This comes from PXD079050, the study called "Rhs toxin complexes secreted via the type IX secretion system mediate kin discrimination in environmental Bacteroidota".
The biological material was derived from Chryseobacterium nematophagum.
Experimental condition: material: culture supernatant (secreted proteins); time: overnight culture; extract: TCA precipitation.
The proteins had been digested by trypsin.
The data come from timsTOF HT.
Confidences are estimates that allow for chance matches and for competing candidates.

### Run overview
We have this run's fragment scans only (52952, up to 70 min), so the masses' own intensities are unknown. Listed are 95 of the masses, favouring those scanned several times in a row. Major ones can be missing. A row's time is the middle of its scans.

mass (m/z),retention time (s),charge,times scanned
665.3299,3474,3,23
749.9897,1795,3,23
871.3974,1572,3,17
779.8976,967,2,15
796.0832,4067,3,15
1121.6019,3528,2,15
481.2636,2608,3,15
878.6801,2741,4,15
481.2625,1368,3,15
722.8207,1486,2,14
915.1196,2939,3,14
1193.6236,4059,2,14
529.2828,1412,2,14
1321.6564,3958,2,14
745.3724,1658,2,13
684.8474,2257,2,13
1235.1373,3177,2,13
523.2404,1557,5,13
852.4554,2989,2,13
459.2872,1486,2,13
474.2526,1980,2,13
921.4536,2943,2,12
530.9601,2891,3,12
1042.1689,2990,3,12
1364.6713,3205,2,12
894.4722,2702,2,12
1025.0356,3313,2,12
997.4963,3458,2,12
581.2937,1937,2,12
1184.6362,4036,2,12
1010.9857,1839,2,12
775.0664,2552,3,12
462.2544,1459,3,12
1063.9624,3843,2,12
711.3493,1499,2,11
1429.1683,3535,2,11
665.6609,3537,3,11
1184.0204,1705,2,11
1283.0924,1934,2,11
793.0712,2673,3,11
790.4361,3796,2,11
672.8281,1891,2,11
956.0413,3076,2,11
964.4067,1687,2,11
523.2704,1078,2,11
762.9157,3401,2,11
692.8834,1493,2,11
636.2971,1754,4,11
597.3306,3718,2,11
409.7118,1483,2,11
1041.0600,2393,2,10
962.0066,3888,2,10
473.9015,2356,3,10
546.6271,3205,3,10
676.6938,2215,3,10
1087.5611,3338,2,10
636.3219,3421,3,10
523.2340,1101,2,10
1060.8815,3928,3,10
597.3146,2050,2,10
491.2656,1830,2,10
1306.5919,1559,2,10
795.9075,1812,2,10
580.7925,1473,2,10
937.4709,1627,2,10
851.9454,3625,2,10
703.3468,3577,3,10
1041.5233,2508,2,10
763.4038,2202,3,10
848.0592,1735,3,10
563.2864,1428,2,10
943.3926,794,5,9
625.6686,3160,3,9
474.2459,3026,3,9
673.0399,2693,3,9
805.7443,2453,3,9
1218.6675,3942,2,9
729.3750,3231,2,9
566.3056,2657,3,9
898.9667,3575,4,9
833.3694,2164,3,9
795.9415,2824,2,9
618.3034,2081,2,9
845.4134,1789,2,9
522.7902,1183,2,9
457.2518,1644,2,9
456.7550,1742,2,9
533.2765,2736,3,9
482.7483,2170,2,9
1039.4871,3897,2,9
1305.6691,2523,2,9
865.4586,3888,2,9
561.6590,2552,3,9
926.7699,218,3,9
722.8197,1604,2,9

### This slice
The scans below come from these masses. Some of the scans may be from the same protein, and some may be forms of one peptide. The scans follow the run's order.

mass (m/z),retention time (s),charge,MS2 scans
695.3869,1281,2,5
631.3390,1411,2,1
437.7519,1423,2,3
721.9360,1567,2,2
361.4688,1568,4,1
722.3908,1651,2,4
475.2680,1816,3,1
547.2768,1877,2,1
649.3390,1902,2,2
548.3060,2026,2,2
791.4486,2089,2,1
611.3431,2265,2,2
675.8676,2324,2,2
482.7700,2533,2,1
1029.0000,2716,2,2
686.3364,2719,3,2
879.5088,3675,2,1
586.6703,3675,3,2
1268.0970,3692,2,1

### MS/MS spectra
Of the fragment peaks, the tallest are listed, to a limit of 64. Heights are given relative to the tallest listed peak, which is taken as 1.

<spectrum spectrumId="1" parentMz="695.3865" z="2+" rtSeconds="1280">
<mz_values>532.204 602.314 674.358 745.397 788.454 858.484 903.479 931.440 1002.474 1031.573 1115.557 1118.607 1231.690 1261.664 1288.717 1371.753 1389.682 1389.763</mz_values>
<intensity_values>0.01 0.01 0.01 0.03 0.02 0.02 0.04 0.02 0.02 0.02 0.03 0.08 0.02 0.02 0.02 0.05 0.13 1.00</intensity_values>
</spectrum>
Match: TGISKDEAEALKK
ID confidence: 99%
Fragment annotation:
- b6, 602.314
- y7, 788.454
- y8, 903.479
- b9, 931.440
- b10, 1002.474
- y9, 1031.573
- b11, 1115.557
- y10, 1118.607
- y11, 1231.690
- y12, 1288.717
- precursor, 1389.763

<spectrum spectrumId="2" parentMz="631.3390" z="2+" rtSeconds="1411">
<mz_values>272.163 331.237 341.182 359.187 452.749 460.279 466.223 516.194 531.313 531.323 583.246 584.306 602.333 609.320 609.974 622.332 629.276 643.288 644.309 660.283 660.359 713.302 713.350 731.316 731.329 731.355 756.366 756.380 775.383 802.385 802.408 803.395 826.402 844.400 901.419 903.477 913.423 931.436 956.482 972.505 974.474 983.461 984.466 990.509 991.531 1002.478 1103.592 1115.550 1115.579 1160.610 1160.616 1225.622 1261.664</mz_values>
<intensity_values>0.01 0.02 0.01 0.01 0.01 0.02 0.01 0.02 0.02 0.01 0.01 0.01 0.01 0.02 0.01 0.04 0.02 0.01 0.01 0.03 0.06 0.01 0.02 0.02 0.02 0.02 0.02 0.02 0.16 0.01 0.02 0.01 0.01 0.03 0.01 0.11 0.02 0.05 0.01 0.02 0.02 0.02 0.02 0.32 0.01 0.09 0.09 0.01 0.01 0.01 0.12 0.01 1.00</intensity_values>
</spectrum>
Relative to scan 1, the neutral mass is about 128.09 Da lighter. The peaks in common include that scan's b9, b10 and b11. Shifted by that mass: scan 1's y7 to 660.359 (y6 here), y8 to 775.383 (y7 here), y9 to 903.477 (y8 here), y10 to 990.509 (y9 here), y11 to 1103.592 (y10 here).
Match: TGISKDEAEALK
ID confidence: 99%
Fragment annotation:
- b3, 272.163
- y3, 331.237
- b4-H2O, 341.182
- b4, 359.187
- y4, 460.279
- b9^2+, 466.223
- y5, 531.313
- b6-H2O, 584.306
- precursor-H2O^2+, 622.332
- y6, 660.359
- b7-H2O, 713.350
- b7, 731.355
- y7, 775.383
- b8, 802.385
- y8, 903.477
- b9-H2O, 913.423
- b9, 931.436
- y9-H2O, 972.505
- a10, 974.474
- b10-H2O, 984.466
- y9, 990.509
- b10, 1002.478
- y10, 1103.592
- b11, 1115.550
- y11, 1160.616
- precursor, 1261.664

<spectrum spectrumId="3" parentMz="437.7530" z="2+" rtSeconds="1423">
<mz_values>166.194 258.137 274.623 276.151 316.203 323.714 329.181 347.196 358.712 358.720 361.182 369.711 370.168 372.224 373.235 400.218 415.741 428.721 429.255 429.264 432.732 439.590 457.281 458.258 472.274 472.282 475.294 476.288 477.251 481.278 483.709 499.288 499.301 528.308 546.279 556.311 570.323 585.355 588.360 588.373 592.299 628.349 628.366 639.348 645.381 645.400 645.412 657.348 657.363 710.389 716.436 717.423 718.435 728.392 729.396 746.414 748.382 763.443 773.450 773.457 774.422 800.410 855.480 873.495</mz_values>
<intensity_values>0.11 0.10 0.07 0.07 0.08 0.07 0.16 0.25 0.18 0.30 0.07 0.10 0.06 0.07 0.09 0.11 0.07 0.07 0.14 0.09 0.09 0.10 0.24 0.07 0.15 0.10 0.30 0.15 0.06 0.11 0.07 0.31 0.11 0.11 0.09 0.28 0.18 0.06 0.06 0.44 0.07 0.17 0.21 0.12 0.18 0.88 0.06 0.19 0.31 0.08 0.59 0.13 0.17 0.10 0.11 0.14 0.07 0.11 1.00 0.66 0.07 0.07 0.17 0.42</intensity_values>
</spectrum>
Match: TGAGLKEAK
ID confidence: 99%
Fragment annotation:
- b7^2+, 329.181
- y3, 347.196
- y7^2+, 358.720
- a5, 372.224
- b5, 400.218
- y4-H2O, 457.281
- y4-NH3, 458.258
- y4, 475.294
- b6, 528.308
- y5, 588.373
- y6-NH3, 628.366
- b7-H2O, 639.348
- y6, 645.400
- b7, 657.363
- b8-H2O, 710.389
- y7, 716.436
- b8, 728.392
- y8, 773.450

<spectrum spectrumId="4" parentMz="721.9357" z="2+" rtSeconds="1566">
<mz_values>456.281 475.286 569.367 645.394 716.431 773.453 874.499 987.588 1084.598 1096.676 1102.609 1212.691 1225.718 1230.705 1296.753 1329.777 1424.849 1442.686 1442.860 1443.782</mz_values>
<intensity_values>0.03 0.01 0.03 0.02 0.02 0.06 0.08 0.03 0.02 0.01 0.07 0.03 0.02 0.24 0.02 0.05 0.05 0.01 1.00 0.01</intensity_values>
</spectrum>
Compared with scan 3, this peptide measures about 568.37 Da heavier. Shared peaks include scan 3's y4, y6, y7 and y8. Shifted by that mass: scan 3's b6 to 1096.676 (b11 here), b7 to 1225.718 (b12 here), b8 to 1296.753 (b13 here).
Match: LVKDLTGAGLKEAK
ID confidence: 99%
Fragment annotation:
- b4, 456.281
- y4, 475.286
- b5, 569.367
- y6, 645.394
- y7, 716.431
- y8, 773.453
- y9, 874.499
- y10, 987.588
- y11-H2O, 1084.598
- b11, 1096.676
- y11, 1102.609
- y12-H2O, 1212.691
- b12, 1225.718
- y12, 1230.705
- b13, 1296.753
- y13, 1329.777
- precursor, 1442.860

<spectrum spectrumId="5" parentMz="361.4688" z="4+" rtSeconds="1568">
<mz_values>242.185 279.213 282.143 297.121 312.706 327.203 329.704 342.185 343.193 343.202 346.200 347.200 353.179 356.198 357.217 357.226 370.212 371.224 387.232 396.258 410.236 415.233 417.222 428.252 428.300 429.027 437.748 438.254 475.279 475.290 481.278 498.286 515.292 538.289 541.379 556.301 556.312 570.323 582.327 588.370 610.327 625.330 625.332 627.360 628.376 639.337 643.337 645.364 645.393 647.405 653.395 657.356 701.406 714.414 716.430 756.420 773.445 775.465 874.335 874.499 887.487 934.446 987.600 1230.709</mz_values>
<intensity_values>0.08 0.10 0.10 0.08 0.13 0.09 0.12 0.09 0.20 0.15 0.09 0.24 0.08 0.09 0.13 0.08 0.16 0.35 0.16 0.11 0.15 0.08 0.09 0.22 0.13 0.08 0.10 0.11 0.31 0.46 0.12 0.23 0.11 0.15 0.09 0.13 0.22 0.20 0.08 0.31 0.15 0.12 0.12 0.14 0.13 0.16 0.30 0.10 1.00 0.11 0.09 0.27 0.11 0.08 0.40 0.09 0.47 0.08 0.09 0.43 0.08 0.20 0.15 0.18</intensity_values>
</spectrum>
The same neutral mass as scan 4, in a different charge state and at about the same time. Recurring here: scan 4's y4, y6, y7, y8, y9, y10 and y12.
Match: LVKDLTGAGLKEAK
ID confidence: 99%
Fragment annotation:
- b6-NH3^2+, 327.203
- precursor-NH3^4+, 357.217
- y8^2+, 387.232
- b9^2+, 428.252
- y9^2+, 437.748
- y9^2+ isotope, 438.254
- y4, 475.290
- y5, 588.370
- y6-NH3, 628.376
- y6, 645.393
- b6-NH3, 653.395
- y7, 716.430
- y8-NH3, 756.420
- y8, 773.445
- y9, 874.499
- y10, 987.600
- y12, 1230.709

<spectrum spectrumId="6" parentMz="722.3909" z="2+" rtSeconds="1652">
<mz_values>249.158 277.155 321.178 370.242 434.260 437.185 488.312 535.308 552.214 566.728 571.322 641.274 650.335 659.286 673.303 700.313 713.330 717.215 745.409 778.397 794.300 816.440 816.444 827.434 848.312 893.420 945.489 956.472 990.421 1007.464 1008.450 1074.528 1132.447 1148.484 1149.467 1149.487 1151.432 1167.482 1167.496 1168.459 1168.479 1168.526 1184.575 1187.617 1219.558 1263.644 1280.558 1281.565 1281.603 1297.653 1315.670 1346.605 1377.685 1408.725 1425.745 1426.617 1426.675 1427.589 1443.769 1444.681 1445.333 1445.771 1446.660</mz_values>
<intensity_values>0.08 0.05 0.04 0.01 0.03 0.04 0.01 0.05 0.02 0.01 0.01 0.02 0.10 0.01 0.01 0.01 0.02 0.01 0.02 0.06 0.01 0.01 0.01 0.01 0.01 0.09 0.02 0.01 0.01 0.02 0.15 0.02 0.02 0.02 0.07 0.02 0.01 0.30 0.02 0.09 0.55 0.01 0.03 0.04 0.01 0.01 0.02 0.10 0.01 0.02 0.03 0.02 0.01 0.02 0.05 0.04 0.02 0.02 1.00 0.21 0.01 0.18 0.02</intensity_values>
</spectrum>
Match: KQLEEAGAEVELK
ID confidence: 90%
Fragment annotation:
- b3, 370.242
- y4, 488.312
- y7, 745.409
- y8, 816.444
- b8, 827.434
- y9, 945.489
- b9, 956.472
- y10, 1074.528
- b11, 1184.575
- y11, 1187.617
- b12, 1297.653
- y12, 1315.670
- precursor, 1443.769

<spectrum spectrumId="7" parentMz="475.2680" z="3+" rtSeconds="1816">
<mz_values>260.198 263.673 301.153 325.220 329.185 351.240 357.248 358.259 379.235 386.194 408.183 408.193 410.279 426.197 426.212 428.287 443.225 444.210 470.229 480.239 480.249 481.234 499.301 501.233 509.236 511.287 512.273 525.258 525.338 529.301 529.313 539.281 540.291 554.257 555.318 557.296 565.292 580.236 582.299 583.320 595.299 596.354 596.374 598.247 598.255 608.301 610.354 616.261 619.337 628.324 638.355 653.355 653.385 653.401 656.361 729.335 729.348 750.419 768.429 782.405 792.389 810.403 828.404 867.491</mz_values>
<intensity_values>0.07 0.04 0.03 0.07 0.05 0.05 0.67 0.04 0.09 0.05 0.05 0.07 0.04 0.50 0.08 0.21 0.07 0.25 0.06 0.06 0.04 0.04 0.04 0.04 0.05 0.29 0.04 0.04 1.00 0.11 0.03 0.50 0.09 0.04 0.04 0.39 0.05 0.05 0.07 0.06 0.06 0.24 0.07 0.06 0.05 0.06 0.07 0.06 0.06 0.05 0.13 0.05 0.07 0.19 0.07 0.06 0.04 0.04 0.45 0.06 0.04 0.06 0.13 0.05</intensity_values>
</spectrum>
Match: EAKDIVDGAPAPIK
ID confidence: 99%
Fragment annotation:
- y2, 260.198
- b3, 329.185
- y3, 357.248
- internal PAPI, 379.235
- b7^2+, 386.194
- y4-H2O, 410.279
- b4-H2O, 426.197
- y4, 428.287
- b4, 444.210
- b11-H2O^2+, 525.258
- y5, 525.338
- a5, 529.301
- b5-H2O, 539.281
- b5, 557.296
- y6, 596.374
- b6-H2O, 638.355
- y7, 653.401
- b6, 656.361
- y8-H2O, 750.419
- y8, 768.429
- b8-H2O, 810.403
- b8, 828.404
- y9, 867.491

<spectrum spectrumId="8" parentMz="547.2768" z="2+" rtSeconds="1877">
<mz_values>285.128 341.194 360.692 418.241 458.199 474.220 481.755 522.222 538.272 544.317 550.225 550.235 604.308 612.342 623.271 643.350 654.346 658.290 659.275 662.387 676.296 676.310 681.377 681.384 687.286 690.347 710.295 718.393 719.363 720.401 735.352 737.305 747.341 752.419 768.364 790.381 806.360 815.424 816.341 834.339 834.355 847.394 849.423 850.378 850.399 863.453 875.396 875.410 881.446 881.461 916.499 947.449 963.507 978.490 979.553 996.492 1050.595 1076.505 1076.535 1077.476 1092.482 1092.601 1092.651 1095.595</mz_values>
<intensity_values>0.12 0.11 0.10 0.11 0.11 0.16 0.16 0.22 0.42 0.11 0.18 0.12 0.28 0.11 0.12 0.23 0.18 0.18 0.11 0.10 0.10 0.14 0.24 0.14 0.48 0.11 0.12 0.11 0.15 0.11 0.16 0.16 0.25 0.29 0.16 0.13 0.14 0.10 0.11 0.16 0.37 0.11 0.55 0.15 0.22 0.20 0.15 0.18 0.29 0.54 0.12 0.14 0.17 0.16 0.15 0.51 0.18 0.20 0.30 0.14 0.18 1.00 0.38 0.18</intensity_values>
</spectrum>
Match: PDEAHHFLK
ID confidence: 99%
Fragment annotation:
- y5^2+, 341.194
- b8^2+, 474.220
- precursor-H2O^2+, 538.272
- y4, 544.317
- b5, 550.225
- y5, 681.384
- b6, 687.286
- y6, 752.419
- a7, 806.360
- b7-H2O, 816.341
- b7, 834.355
- y7-H2O, 863.453
- y7, 881.461
- b8, 947.449
- y8-H2O, 978.490
- y8, 996.492

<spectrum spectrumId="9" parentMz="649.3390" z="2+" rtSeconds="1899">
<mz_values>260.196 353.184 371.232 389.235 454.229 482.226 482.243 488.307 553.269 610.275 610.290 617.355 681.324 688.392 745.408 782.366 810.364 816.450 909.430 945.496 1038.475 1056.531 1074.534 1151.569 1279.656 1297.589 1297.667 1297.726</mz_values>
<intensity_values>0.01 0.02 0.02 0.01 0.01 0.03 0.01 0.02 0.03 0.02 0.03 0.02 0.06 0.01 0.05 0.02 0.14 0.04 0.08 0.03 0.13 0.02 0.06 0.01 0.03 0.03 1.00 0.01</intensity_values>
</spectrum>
Match: QLE(-h2o)EAGAEVELK
ID confidence: 45%
Other contenders: none of these (confidence 55%)
Fragment annotation:
- y2, 260.196
- b3, 353.184
- y3-H2O, 371.232
- y3, 389.235
- a4, 454.229
- b4, 482.226
- y4, 488.307
- b5, 553.269
- b6, 610.290
- y5, 617.355
- b7, 681.324
- y6, 688.392
- y7, 745.408
- a8, 782.366
- b8, 810.364
- y8, 816.450
- b9, 909.430
- y9, 945.496
- b10, 1038.475
- y10, 1056.531
- b11, 1151.569
- precursor, 1297.667

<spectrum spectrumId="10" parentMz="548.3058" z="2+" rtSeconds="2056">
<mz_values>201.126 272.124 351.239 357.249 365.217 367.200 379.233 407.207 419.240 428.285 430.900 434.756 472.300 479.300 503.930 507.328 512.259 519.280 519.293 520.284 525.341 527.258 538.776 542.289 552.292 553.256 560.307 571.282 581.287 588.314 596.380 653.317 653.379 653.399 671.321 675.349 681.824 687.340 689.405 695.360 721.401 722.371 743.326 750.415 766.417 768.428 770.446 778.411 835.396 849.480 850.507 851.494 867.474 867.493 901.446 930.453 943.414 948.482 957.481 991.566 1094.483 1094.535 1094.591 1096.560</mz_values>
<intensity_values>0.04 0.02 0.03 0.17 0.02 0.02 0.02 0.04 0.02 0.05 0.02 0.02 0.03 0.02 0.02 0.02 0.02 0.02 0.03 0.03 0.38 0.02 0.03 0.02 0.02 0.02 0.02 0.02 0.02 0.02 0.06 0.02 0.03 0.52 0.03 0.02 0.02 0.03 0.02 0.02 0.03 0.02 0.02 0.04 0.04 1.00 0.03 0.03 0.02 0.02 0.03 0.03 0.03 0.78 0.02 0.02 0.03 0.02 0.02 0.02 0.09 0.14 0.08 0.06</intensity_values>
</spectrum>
Against scan 7, the neutral mass is about 328.19 Da lighter. The peaks in common include scan 7's y3, y4, y5, y6, y7, y8 and y9.
Match: DIVDGAPAPIK
ID confidence: 99%
Fragment annotation:
- a2, 201.126
- internal VDG, 272.124
- y3, 357.249
- internal PAPI, 379.233
- y4, 428.285
- y5, 525.341
- b6-H2O, 553.256
- b6, 571.282
- y6, 596.380
- y7, 653.399
- y8-H2O, 750.415
- y8, 768.428
- y9-H2O, 849.480
- y9, 867.493

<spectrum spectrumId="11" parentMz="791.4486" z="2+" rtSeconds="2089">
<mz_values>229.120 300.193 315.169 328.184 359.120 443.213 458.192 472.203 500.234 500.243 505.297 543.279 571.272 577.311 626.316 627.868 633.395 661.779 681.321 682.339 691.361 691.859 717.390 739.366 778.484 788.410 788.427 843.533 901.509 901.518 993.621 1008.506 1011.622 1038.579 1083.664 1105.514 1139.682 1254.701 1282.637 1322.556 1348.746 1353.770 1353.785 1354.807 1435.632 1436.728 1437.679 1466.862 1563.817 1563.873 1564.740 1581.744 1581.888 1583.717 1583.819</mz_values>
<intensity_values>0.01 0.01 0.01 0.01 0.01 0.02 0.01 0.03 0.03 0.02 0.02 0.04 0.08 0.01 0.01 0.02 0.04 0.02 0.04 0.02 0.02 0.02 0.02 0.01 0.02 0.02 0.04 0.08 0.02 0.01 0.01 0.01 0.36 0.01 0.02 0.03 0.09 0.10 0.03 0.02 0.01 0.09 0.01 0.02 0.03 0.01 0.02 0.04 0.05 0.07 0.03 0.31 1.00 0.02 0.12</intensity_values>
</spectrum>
Against scan 10, the neutral mass is about 486.29 Da heavier. Shared peaks include that scan's b6. Moved by the same mass: scan 10's y3 to 843.533 (y8 here), y5 to 1011.622 (y10 here), y7 to 1139.682 (y12 here), y8 to 1254.701 (y13 here), y9 to 1353.770 (y14 here).
Match: DIVDGAPAPIKTGISK
ID confidence: 99%
Fragment annotation:
- b2, 229.120
- a3, 300.193
- b3, 328.184
- b4, 443.213
- b5, 500.234
- y5, 505.297
- a6, 543.279
- b6, 571.272
- y13^2+, 627.868
- y6, 633.395
- b8, 739.366
- y8, 843.533
- y10-H2O, 993.621
- y10, 1011.622
- y12, 1139.682
- y13, 1254.701
- b14, 1348.746
- y14, 1353.770
- y15, 1466.862
- precursor, 1581.888

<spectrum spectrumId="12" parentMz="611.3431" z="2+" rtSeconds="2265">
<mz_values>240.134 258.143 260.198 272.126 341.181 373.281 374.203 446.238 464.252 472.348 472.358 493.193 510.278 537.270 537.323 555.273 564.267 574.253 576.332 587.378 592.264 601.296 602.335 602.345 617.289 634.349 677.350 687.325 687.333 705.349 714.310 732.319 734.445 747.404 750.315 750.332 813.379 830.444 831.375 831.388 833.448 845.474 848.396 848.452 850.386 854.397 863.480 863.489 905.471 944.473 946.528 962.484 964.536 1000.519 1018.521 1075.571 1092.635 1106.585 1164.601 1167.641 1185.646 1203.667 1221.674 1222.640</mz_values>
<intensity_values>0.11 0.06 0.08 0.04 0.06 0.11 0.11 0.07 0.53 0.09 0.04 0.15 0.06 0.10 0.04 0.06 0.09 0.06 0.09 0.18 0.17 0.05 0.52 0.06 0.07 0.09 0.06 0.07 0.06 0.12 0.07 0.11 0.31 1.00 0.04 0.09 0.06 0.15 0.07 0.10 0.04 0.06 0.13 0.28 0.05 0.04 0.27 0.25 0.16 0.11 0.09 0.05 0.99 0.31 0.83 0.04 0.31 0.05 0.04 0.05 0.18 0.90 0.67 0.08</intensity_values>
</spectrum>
Match: EKTEFDVILK
ID confidence: 99%
Fragment annotation:
- b2-H2O, 240.134
- b2, 258.143
- y2, 260.198
- b3-H2O, 341.181
- y3, 373.281
- y4, 472.348
- internal TEFD, 493.193
- y5, 587.378
- precursor-H2O^2+, 602.335
- b5-H2O, 617.289
- b6-H2O, 732.319
- y6, 734.445
- b6, 750.332
- b7-H2O, 831.388
- y7-H2O, 845.474
- y7, 863.489
- b8-H2O, 944.473
- y8-H2O, 946.528
- b8, 962.484
- y8, 964.536
- b9, 1075.571
- y9, 1092.635
- precursor, 1221.674

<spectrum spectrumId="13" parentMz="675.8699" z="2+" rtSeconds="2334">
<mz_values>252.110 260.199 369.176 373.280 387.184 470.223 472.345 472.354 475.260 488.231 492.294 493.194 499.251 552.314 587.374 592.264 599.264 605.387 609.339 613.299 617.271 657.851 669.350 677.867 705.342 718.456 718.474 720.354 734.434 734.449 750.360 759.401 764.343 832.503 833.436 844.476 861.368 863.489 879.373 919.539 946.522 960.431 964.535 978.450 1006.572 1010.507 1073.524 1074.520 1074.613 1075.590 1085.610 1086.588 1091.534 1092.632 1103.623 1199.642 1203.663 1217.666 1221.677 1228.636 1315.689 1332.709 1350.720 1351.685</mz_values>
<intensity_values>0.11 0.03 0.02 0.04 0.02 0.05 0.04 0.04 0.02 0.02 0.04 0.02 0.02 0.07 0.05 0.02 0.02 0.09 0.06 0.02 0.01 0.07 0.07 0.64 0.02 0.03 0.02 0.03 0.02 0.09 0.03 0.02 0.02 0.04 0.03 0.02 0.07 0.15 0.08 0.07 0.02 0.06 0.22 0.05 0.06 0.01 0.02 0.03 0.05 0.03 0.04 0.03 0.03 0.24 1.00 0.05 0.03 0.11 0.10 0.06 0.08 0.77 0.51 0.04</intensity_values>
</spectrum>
Compared with scan 12, this peptide measures about 129.05 Da heavier. Shared peaks include that scan's y2, y3, y4, y5, y6, y7, y8 and y9. Moved by the same mass: that scan's b6 to 879.373 (b7 here), b8 to 1091.534 (b9 here).
Match: EEKTEFDVILK
ID confidence: 99%
Fragment annotation:
- y2, 260.199
- b3-H2O, 369.176
- y3, 373.280
- b3, 387.184
- b4-H2O, 470.223
- y4, 472.354
- b4, 488.231
- internal TEFD, 493.194
- y5, 587.374
- b5-H2O, 599.264
- b5, 617.271
- y6, 734.449
- b6, 764.343
- b7-H2O, 861.368
- y7, 863.489
- b7, 879.373
- y8-H2O, 946.522
- b8-H2O, 960.431
- y8, 964.535
- b8, 978.450
- b9-H2O, 1073.524
- b9-NH3, 1074.520
- y9-H2O, 1074.613
- y9-NH3, 1075.590
- b9, 1091.534
- y9, 1092.632
- y10-H2O, 1203.663
- y10, 1221.677
- precursor, 1350.720

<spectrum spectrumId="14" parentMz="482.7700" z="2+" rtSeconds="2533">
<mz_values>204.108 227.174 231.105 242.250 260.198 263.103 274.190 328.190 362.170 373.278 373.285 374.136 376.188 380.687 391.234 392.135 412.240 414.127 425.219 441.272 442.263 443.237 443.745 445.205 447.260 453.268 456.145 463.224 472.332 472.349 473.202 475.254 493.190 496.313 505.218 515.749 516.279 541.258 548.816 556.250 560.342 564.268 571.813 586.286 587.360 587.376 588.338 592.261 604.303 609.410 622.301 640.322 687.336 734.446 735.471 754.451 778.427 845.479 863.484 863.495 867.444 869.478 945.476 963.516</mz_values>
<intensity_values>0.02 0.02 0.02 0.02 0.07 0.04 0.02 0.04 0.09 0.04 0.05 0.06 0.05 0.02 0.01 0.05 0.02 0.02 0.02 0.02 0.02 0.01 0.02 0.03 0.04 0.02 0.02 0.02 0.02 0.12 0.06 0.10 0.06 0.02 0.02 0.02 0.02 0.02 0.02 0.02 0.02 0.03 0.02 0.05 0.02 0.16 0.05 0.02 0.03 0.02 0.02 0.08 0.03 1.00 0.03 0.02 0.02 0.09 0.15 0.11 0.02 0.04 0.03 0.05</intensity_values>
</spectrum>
Relative to scan 12, this peptide measures about 257.15 Da lighter. The peaks in common include scan 12's y2, y3, y4, y5, y6 and y7. Shifted by that mass: scan 12's b6 to 493.190 (b4 here).
Match: TEFDVILK
ID confidence: 99%
Fragment annotation:
- internal IL, 227.174
- y2, 260.198
- internal FD, 263.103
- internal FDV, 362.170
- y3, 373.278
- internal DVIL, 441.272
- y4, 472.349
- internal FDVI, 475.254
- b4, 493.190
- a5, 564.268
- y5, 587.376
- b5, 592.261
- b6-H2O, 687.336
- y6, 734.446
- y7-H2O, 845.479
- y7, 863.484

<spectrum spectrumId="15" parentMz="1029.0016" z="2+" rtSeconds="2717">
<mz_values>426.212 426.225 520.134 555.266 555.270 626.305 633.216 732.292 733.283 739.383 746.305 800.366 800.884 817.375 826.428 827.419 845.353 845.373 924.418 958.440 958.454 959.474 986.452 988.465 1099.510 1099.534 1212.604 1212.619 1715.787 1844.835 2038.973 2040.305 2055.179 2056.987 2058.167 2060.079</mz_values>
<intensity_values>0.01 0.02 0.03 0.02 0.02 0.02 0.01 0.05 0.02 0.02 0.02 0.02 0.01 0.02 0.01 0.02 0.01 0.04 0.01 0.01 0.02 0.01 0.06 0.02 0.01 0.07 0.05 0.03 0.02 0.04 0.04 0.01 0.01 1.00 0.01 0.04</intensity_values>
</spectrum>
Match: VIEDC(cam)DIIIC(cam)SLAEHNR
ID confidence: 99%
Fragment annotation:
- y3, 426.225
- internal EDC(cam)D, 520.134
- y4, 555.266
- y5, 626.305
- b6, 732.292
- y6, 739.383
- y13^2+, 800.884
- a7, 817.375
- y7, 826.428
- b7, 845.373
- b8, 958.454
- y8, 986.452
- y9, 1099.534
- y10, 1212.619
- y14, 1715.787
- y15, 1844.835
- precursor, 2056.987

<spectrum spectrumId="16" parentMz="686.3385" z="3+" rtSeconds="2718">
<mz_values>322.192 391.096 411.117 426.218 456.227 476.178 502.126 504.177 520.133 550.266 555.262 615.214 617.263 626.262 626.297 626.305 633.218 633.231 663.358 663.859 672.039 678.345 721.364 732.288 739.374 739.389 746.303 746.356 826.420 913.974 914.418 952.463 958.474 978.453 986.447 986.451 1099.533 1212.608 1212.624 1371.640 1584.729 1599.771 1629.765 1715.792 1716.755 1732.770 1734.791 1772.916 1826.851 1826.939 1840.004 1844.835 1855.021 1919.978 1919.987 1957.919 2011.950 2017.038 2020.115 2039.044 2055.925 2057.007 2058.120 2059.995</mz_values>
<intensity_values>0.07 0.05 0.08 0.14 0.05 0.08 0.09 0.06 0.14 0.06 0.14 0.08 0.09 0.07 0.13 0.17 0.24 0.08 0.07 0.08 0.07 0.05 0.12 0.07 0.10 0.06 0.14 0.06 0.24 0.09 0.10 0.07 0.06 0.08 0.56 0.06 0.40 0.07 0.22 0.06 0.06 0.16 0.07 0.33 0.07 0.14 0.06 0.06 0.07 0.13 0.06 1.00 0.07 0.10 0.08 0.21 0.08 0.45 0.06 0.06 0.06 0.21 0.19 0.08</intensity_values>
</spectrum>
The same neutral mass as scan 15, in a different charge state and at about the same time. Recurring here: scan 15's y5, y6, y7, y8, y9, y10, y14 and y15.
Match: VIEDC(cam)DIIIC(cam)SLAEHNR
ID confidence: 99%
Fragment annotation:
- internal DC(cam)D, 391.096
- y3, 426.218
- internal DC(cam)DI, 504.177
- internal EDC(cam)D, 520.133
- y9^2+, 550.266
- y4, 555.262
- b5, 617.263
- y5, 626.297
- y11^2+, 663.358
- y11^2+ isotope, 663.859
- y6-H2O, 721.364
- b6, 732.288
- y6, 739.389
- y7, 826.420
- y15-NH3^2+, 914.418
- b8, 958.474
- y8, 986.447
- y9, 1099.533
- y10, 1212.608
- y14, 1715.792
- y15-H2O, 1826.851
- y15, 1844.835
- y16, 1957.919

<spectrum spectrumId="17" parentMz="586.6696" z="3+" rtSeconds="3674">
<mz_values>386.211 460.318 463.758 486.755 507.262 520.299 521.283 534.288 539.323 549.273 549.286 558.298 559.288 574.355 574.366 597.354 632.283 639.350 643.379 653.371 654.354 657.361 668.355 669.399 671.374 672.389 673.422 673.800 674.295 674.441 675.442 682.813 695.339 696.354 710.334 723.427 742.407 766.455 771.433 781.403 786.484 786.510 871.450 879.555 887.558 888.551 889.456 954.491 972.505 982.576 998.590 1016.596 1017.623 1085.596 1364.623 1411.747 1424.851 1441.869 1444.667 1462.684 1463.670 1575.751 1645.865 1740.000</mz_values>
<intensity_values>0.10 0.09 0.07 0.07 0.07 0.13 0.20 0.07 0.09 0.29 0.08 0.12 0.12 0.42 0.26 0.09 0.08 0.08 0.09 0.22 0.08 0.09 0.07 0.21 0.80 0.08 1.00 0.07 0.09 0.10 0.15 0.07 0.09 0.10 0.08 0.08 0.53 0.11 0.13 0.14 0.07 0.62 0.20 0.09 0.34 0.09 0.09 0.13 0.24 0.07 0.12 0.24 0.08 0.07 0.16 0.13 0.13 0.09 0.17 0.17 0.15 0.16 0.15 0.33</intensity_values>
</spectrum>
Match: SDLKNLAETLVNLTVK
ID confidence: 99%
Fragment annotation:
- y4, 460.318
- b9^2+, 486.755
- b10-H2O^2+, 534.288
- b5, 558.298
- y5, 574.355
- a6, 643.379
- b6-H2O, 653.371
- b6-NH3, 654.354
- b6, 671.374
- y6, 673.422
- b7, 742.407
- y7, 786.510
- b8, 871.450
- y8, 887.558
- b9-H2O, 954.491
- b9, 972.505
- y9-H2O, 998.590
- y9, 1016.596
- b10, 1085.596
- y13-H2O, 1424.851

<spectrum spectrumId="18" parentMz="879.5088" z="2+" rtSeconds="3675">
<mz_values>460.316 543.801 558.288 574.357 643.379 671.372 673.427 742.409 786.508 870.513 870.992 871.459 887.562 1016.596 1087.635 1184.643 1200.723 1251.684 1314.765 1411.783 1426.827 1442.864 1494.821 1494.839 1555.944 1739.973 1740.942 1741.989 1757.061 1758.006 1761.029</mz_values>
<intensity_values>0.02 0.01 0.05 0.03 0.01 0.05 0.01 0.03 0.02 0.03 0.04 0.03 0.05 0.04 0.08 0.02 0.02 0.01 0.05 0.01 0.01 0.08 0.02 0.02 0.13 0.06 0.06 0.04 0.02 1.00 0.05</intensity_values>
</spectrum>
Same neutral mass as scan 17, at another charge and at about the same time. Shared peaks include that scan's b7, b8, y4, y5, y6, y7, y8 and y9.
Match: SDLKNLAETLVNLTVK
ID confidence: 99%
Fragment annotation:
- y4, 460.316
- b5, 558.288
- y5, 574.357
- a6, 643.379
- b6, 671.372
- y6, 673.427
- b7, 742.409
- y7, 786.508
- precursor-H2O^2+, 870.513
- precursor-NH3^2+, 870.992
- b8, 871.459
- y8, 887.562
- y9, 1016.596
- y10, 1087.635
- b11, 1184.643
- y11, 1200.723
- y12, 1314.765
- b13, 1411.783
- y13, 1442.864
- b14-H2O, 1494.821
- y14, 1555.944
- precursor, 1758.006

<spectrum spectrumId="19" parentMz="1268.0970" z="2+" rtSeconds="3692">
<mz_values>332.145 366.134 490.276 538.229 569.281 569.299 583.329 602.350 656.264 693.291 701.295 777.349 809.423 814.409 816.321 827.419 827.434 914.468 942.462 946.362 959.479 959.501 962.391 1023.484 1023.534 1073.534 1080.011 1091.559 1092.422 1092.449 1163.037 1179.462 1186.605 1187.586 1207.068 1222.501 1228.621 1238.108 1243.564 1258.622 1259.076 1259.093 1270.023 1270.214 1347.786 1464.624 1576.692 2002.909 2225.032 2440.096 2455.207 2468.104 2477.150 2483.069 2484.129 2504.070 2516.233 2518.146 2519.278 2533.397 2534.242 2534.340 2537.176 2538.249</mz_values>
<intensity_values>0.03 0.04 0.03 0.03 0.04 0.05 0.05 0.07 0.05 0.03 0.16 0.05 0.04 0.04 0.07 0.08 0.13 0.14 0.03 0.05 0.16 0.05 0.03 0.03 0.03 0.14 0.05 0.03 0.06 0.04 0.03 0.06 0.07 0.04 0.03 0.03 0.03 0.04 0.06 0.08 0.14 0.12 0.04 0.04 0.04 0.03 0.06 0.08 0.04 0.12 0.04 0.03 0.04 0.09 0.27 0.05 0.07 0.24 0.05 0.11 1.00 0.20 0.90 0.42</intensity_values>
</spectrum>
Match: FYENFDFESGIINPEMLNEVK
ID confidence: 90%
Fragment annotation:
- y5, 602.350
- b5, 701.295
- b6, 816.321
- y8-NH3, 942.462
- b7-NH3, 946.362
- y8, 959.479
- y9, 1073.534
- b8, 1092.422
- b9, 1179.462
- y10, 1186.605
- precursor-H2O^2+, 1259.093
- b13, 1576.692
- y19, 2225.032

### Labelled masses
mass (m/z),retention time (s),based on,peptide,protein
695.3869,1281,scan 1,TGISKDEAEALKK,rplL
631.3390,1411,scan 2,TGISKDEAEALK,rplL
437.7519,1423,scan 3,TGAGLKEAK,rplL
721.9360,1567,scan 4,LVKDLTGAGLKEAK,rplL
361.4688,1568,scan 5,LVKDLTGAGLKEAK,rplL
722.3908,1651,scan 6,KQLEEAGAEVELK,rplL
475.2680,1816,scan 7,EAKDIVDGAPAPIK,rplL
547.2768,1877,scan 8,PDEAHHFLK,NADPH-dependent oxidoreductase (A0A3M7TIT5)
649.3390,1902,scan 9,QLE(-h2o)EAGAEVELK (only a guess),"rplL, if the peptide is right"
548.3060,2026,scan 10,DIVDGAPAPIK,rplL
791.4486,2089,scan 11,DIVDGAPAPIKTGISK,rplL
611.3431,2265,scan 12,EKTEFDVILK,rplL
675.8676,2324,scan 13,EEKTEFDVILK,rplL
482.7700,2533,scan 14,TEFDVILK,rplL
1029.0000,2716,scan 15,VIEDC(cam)DIIIC(cam)SLAEHNR,NADPH-dependent oxidoreductase (A0A3M7TIT5)
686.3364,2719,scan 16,VIEDC(cam)DIIIC(cam)SLAEHNR,NADPH-dependent oxidoreductase (A0A3M7TIT5)
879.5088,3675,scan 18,SDLKNLAETLVNLTVK,rplL
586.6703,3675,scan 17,SDLKNLAETLVNLTVK,rplL
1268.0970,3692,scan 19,FYENFDFESGIINPEMLNEVK,NADPH-dependent oxidoreductase (A0A3M7TIT5)

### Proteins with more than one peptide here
- Scans 1, 2, 3, 4, 5, 6, 7, 10, 11, 12, 13, 14, 17 and 18: 12 peptides of Large ribosomal subunit protein bL12 (rplL, A0A3M7L5P5). These scans cover residues 2-17, 51-61 and 73-122 of its 122 residues. Scan 9 may belong here too.
- Scans 8, 15, 16 and 19: 3 peptides of NADPH-dependent oxidoreductase (D1631_15360, A0A3M7TIT5). These scans cover residues 55-80 and 145-165 of its 177 residues.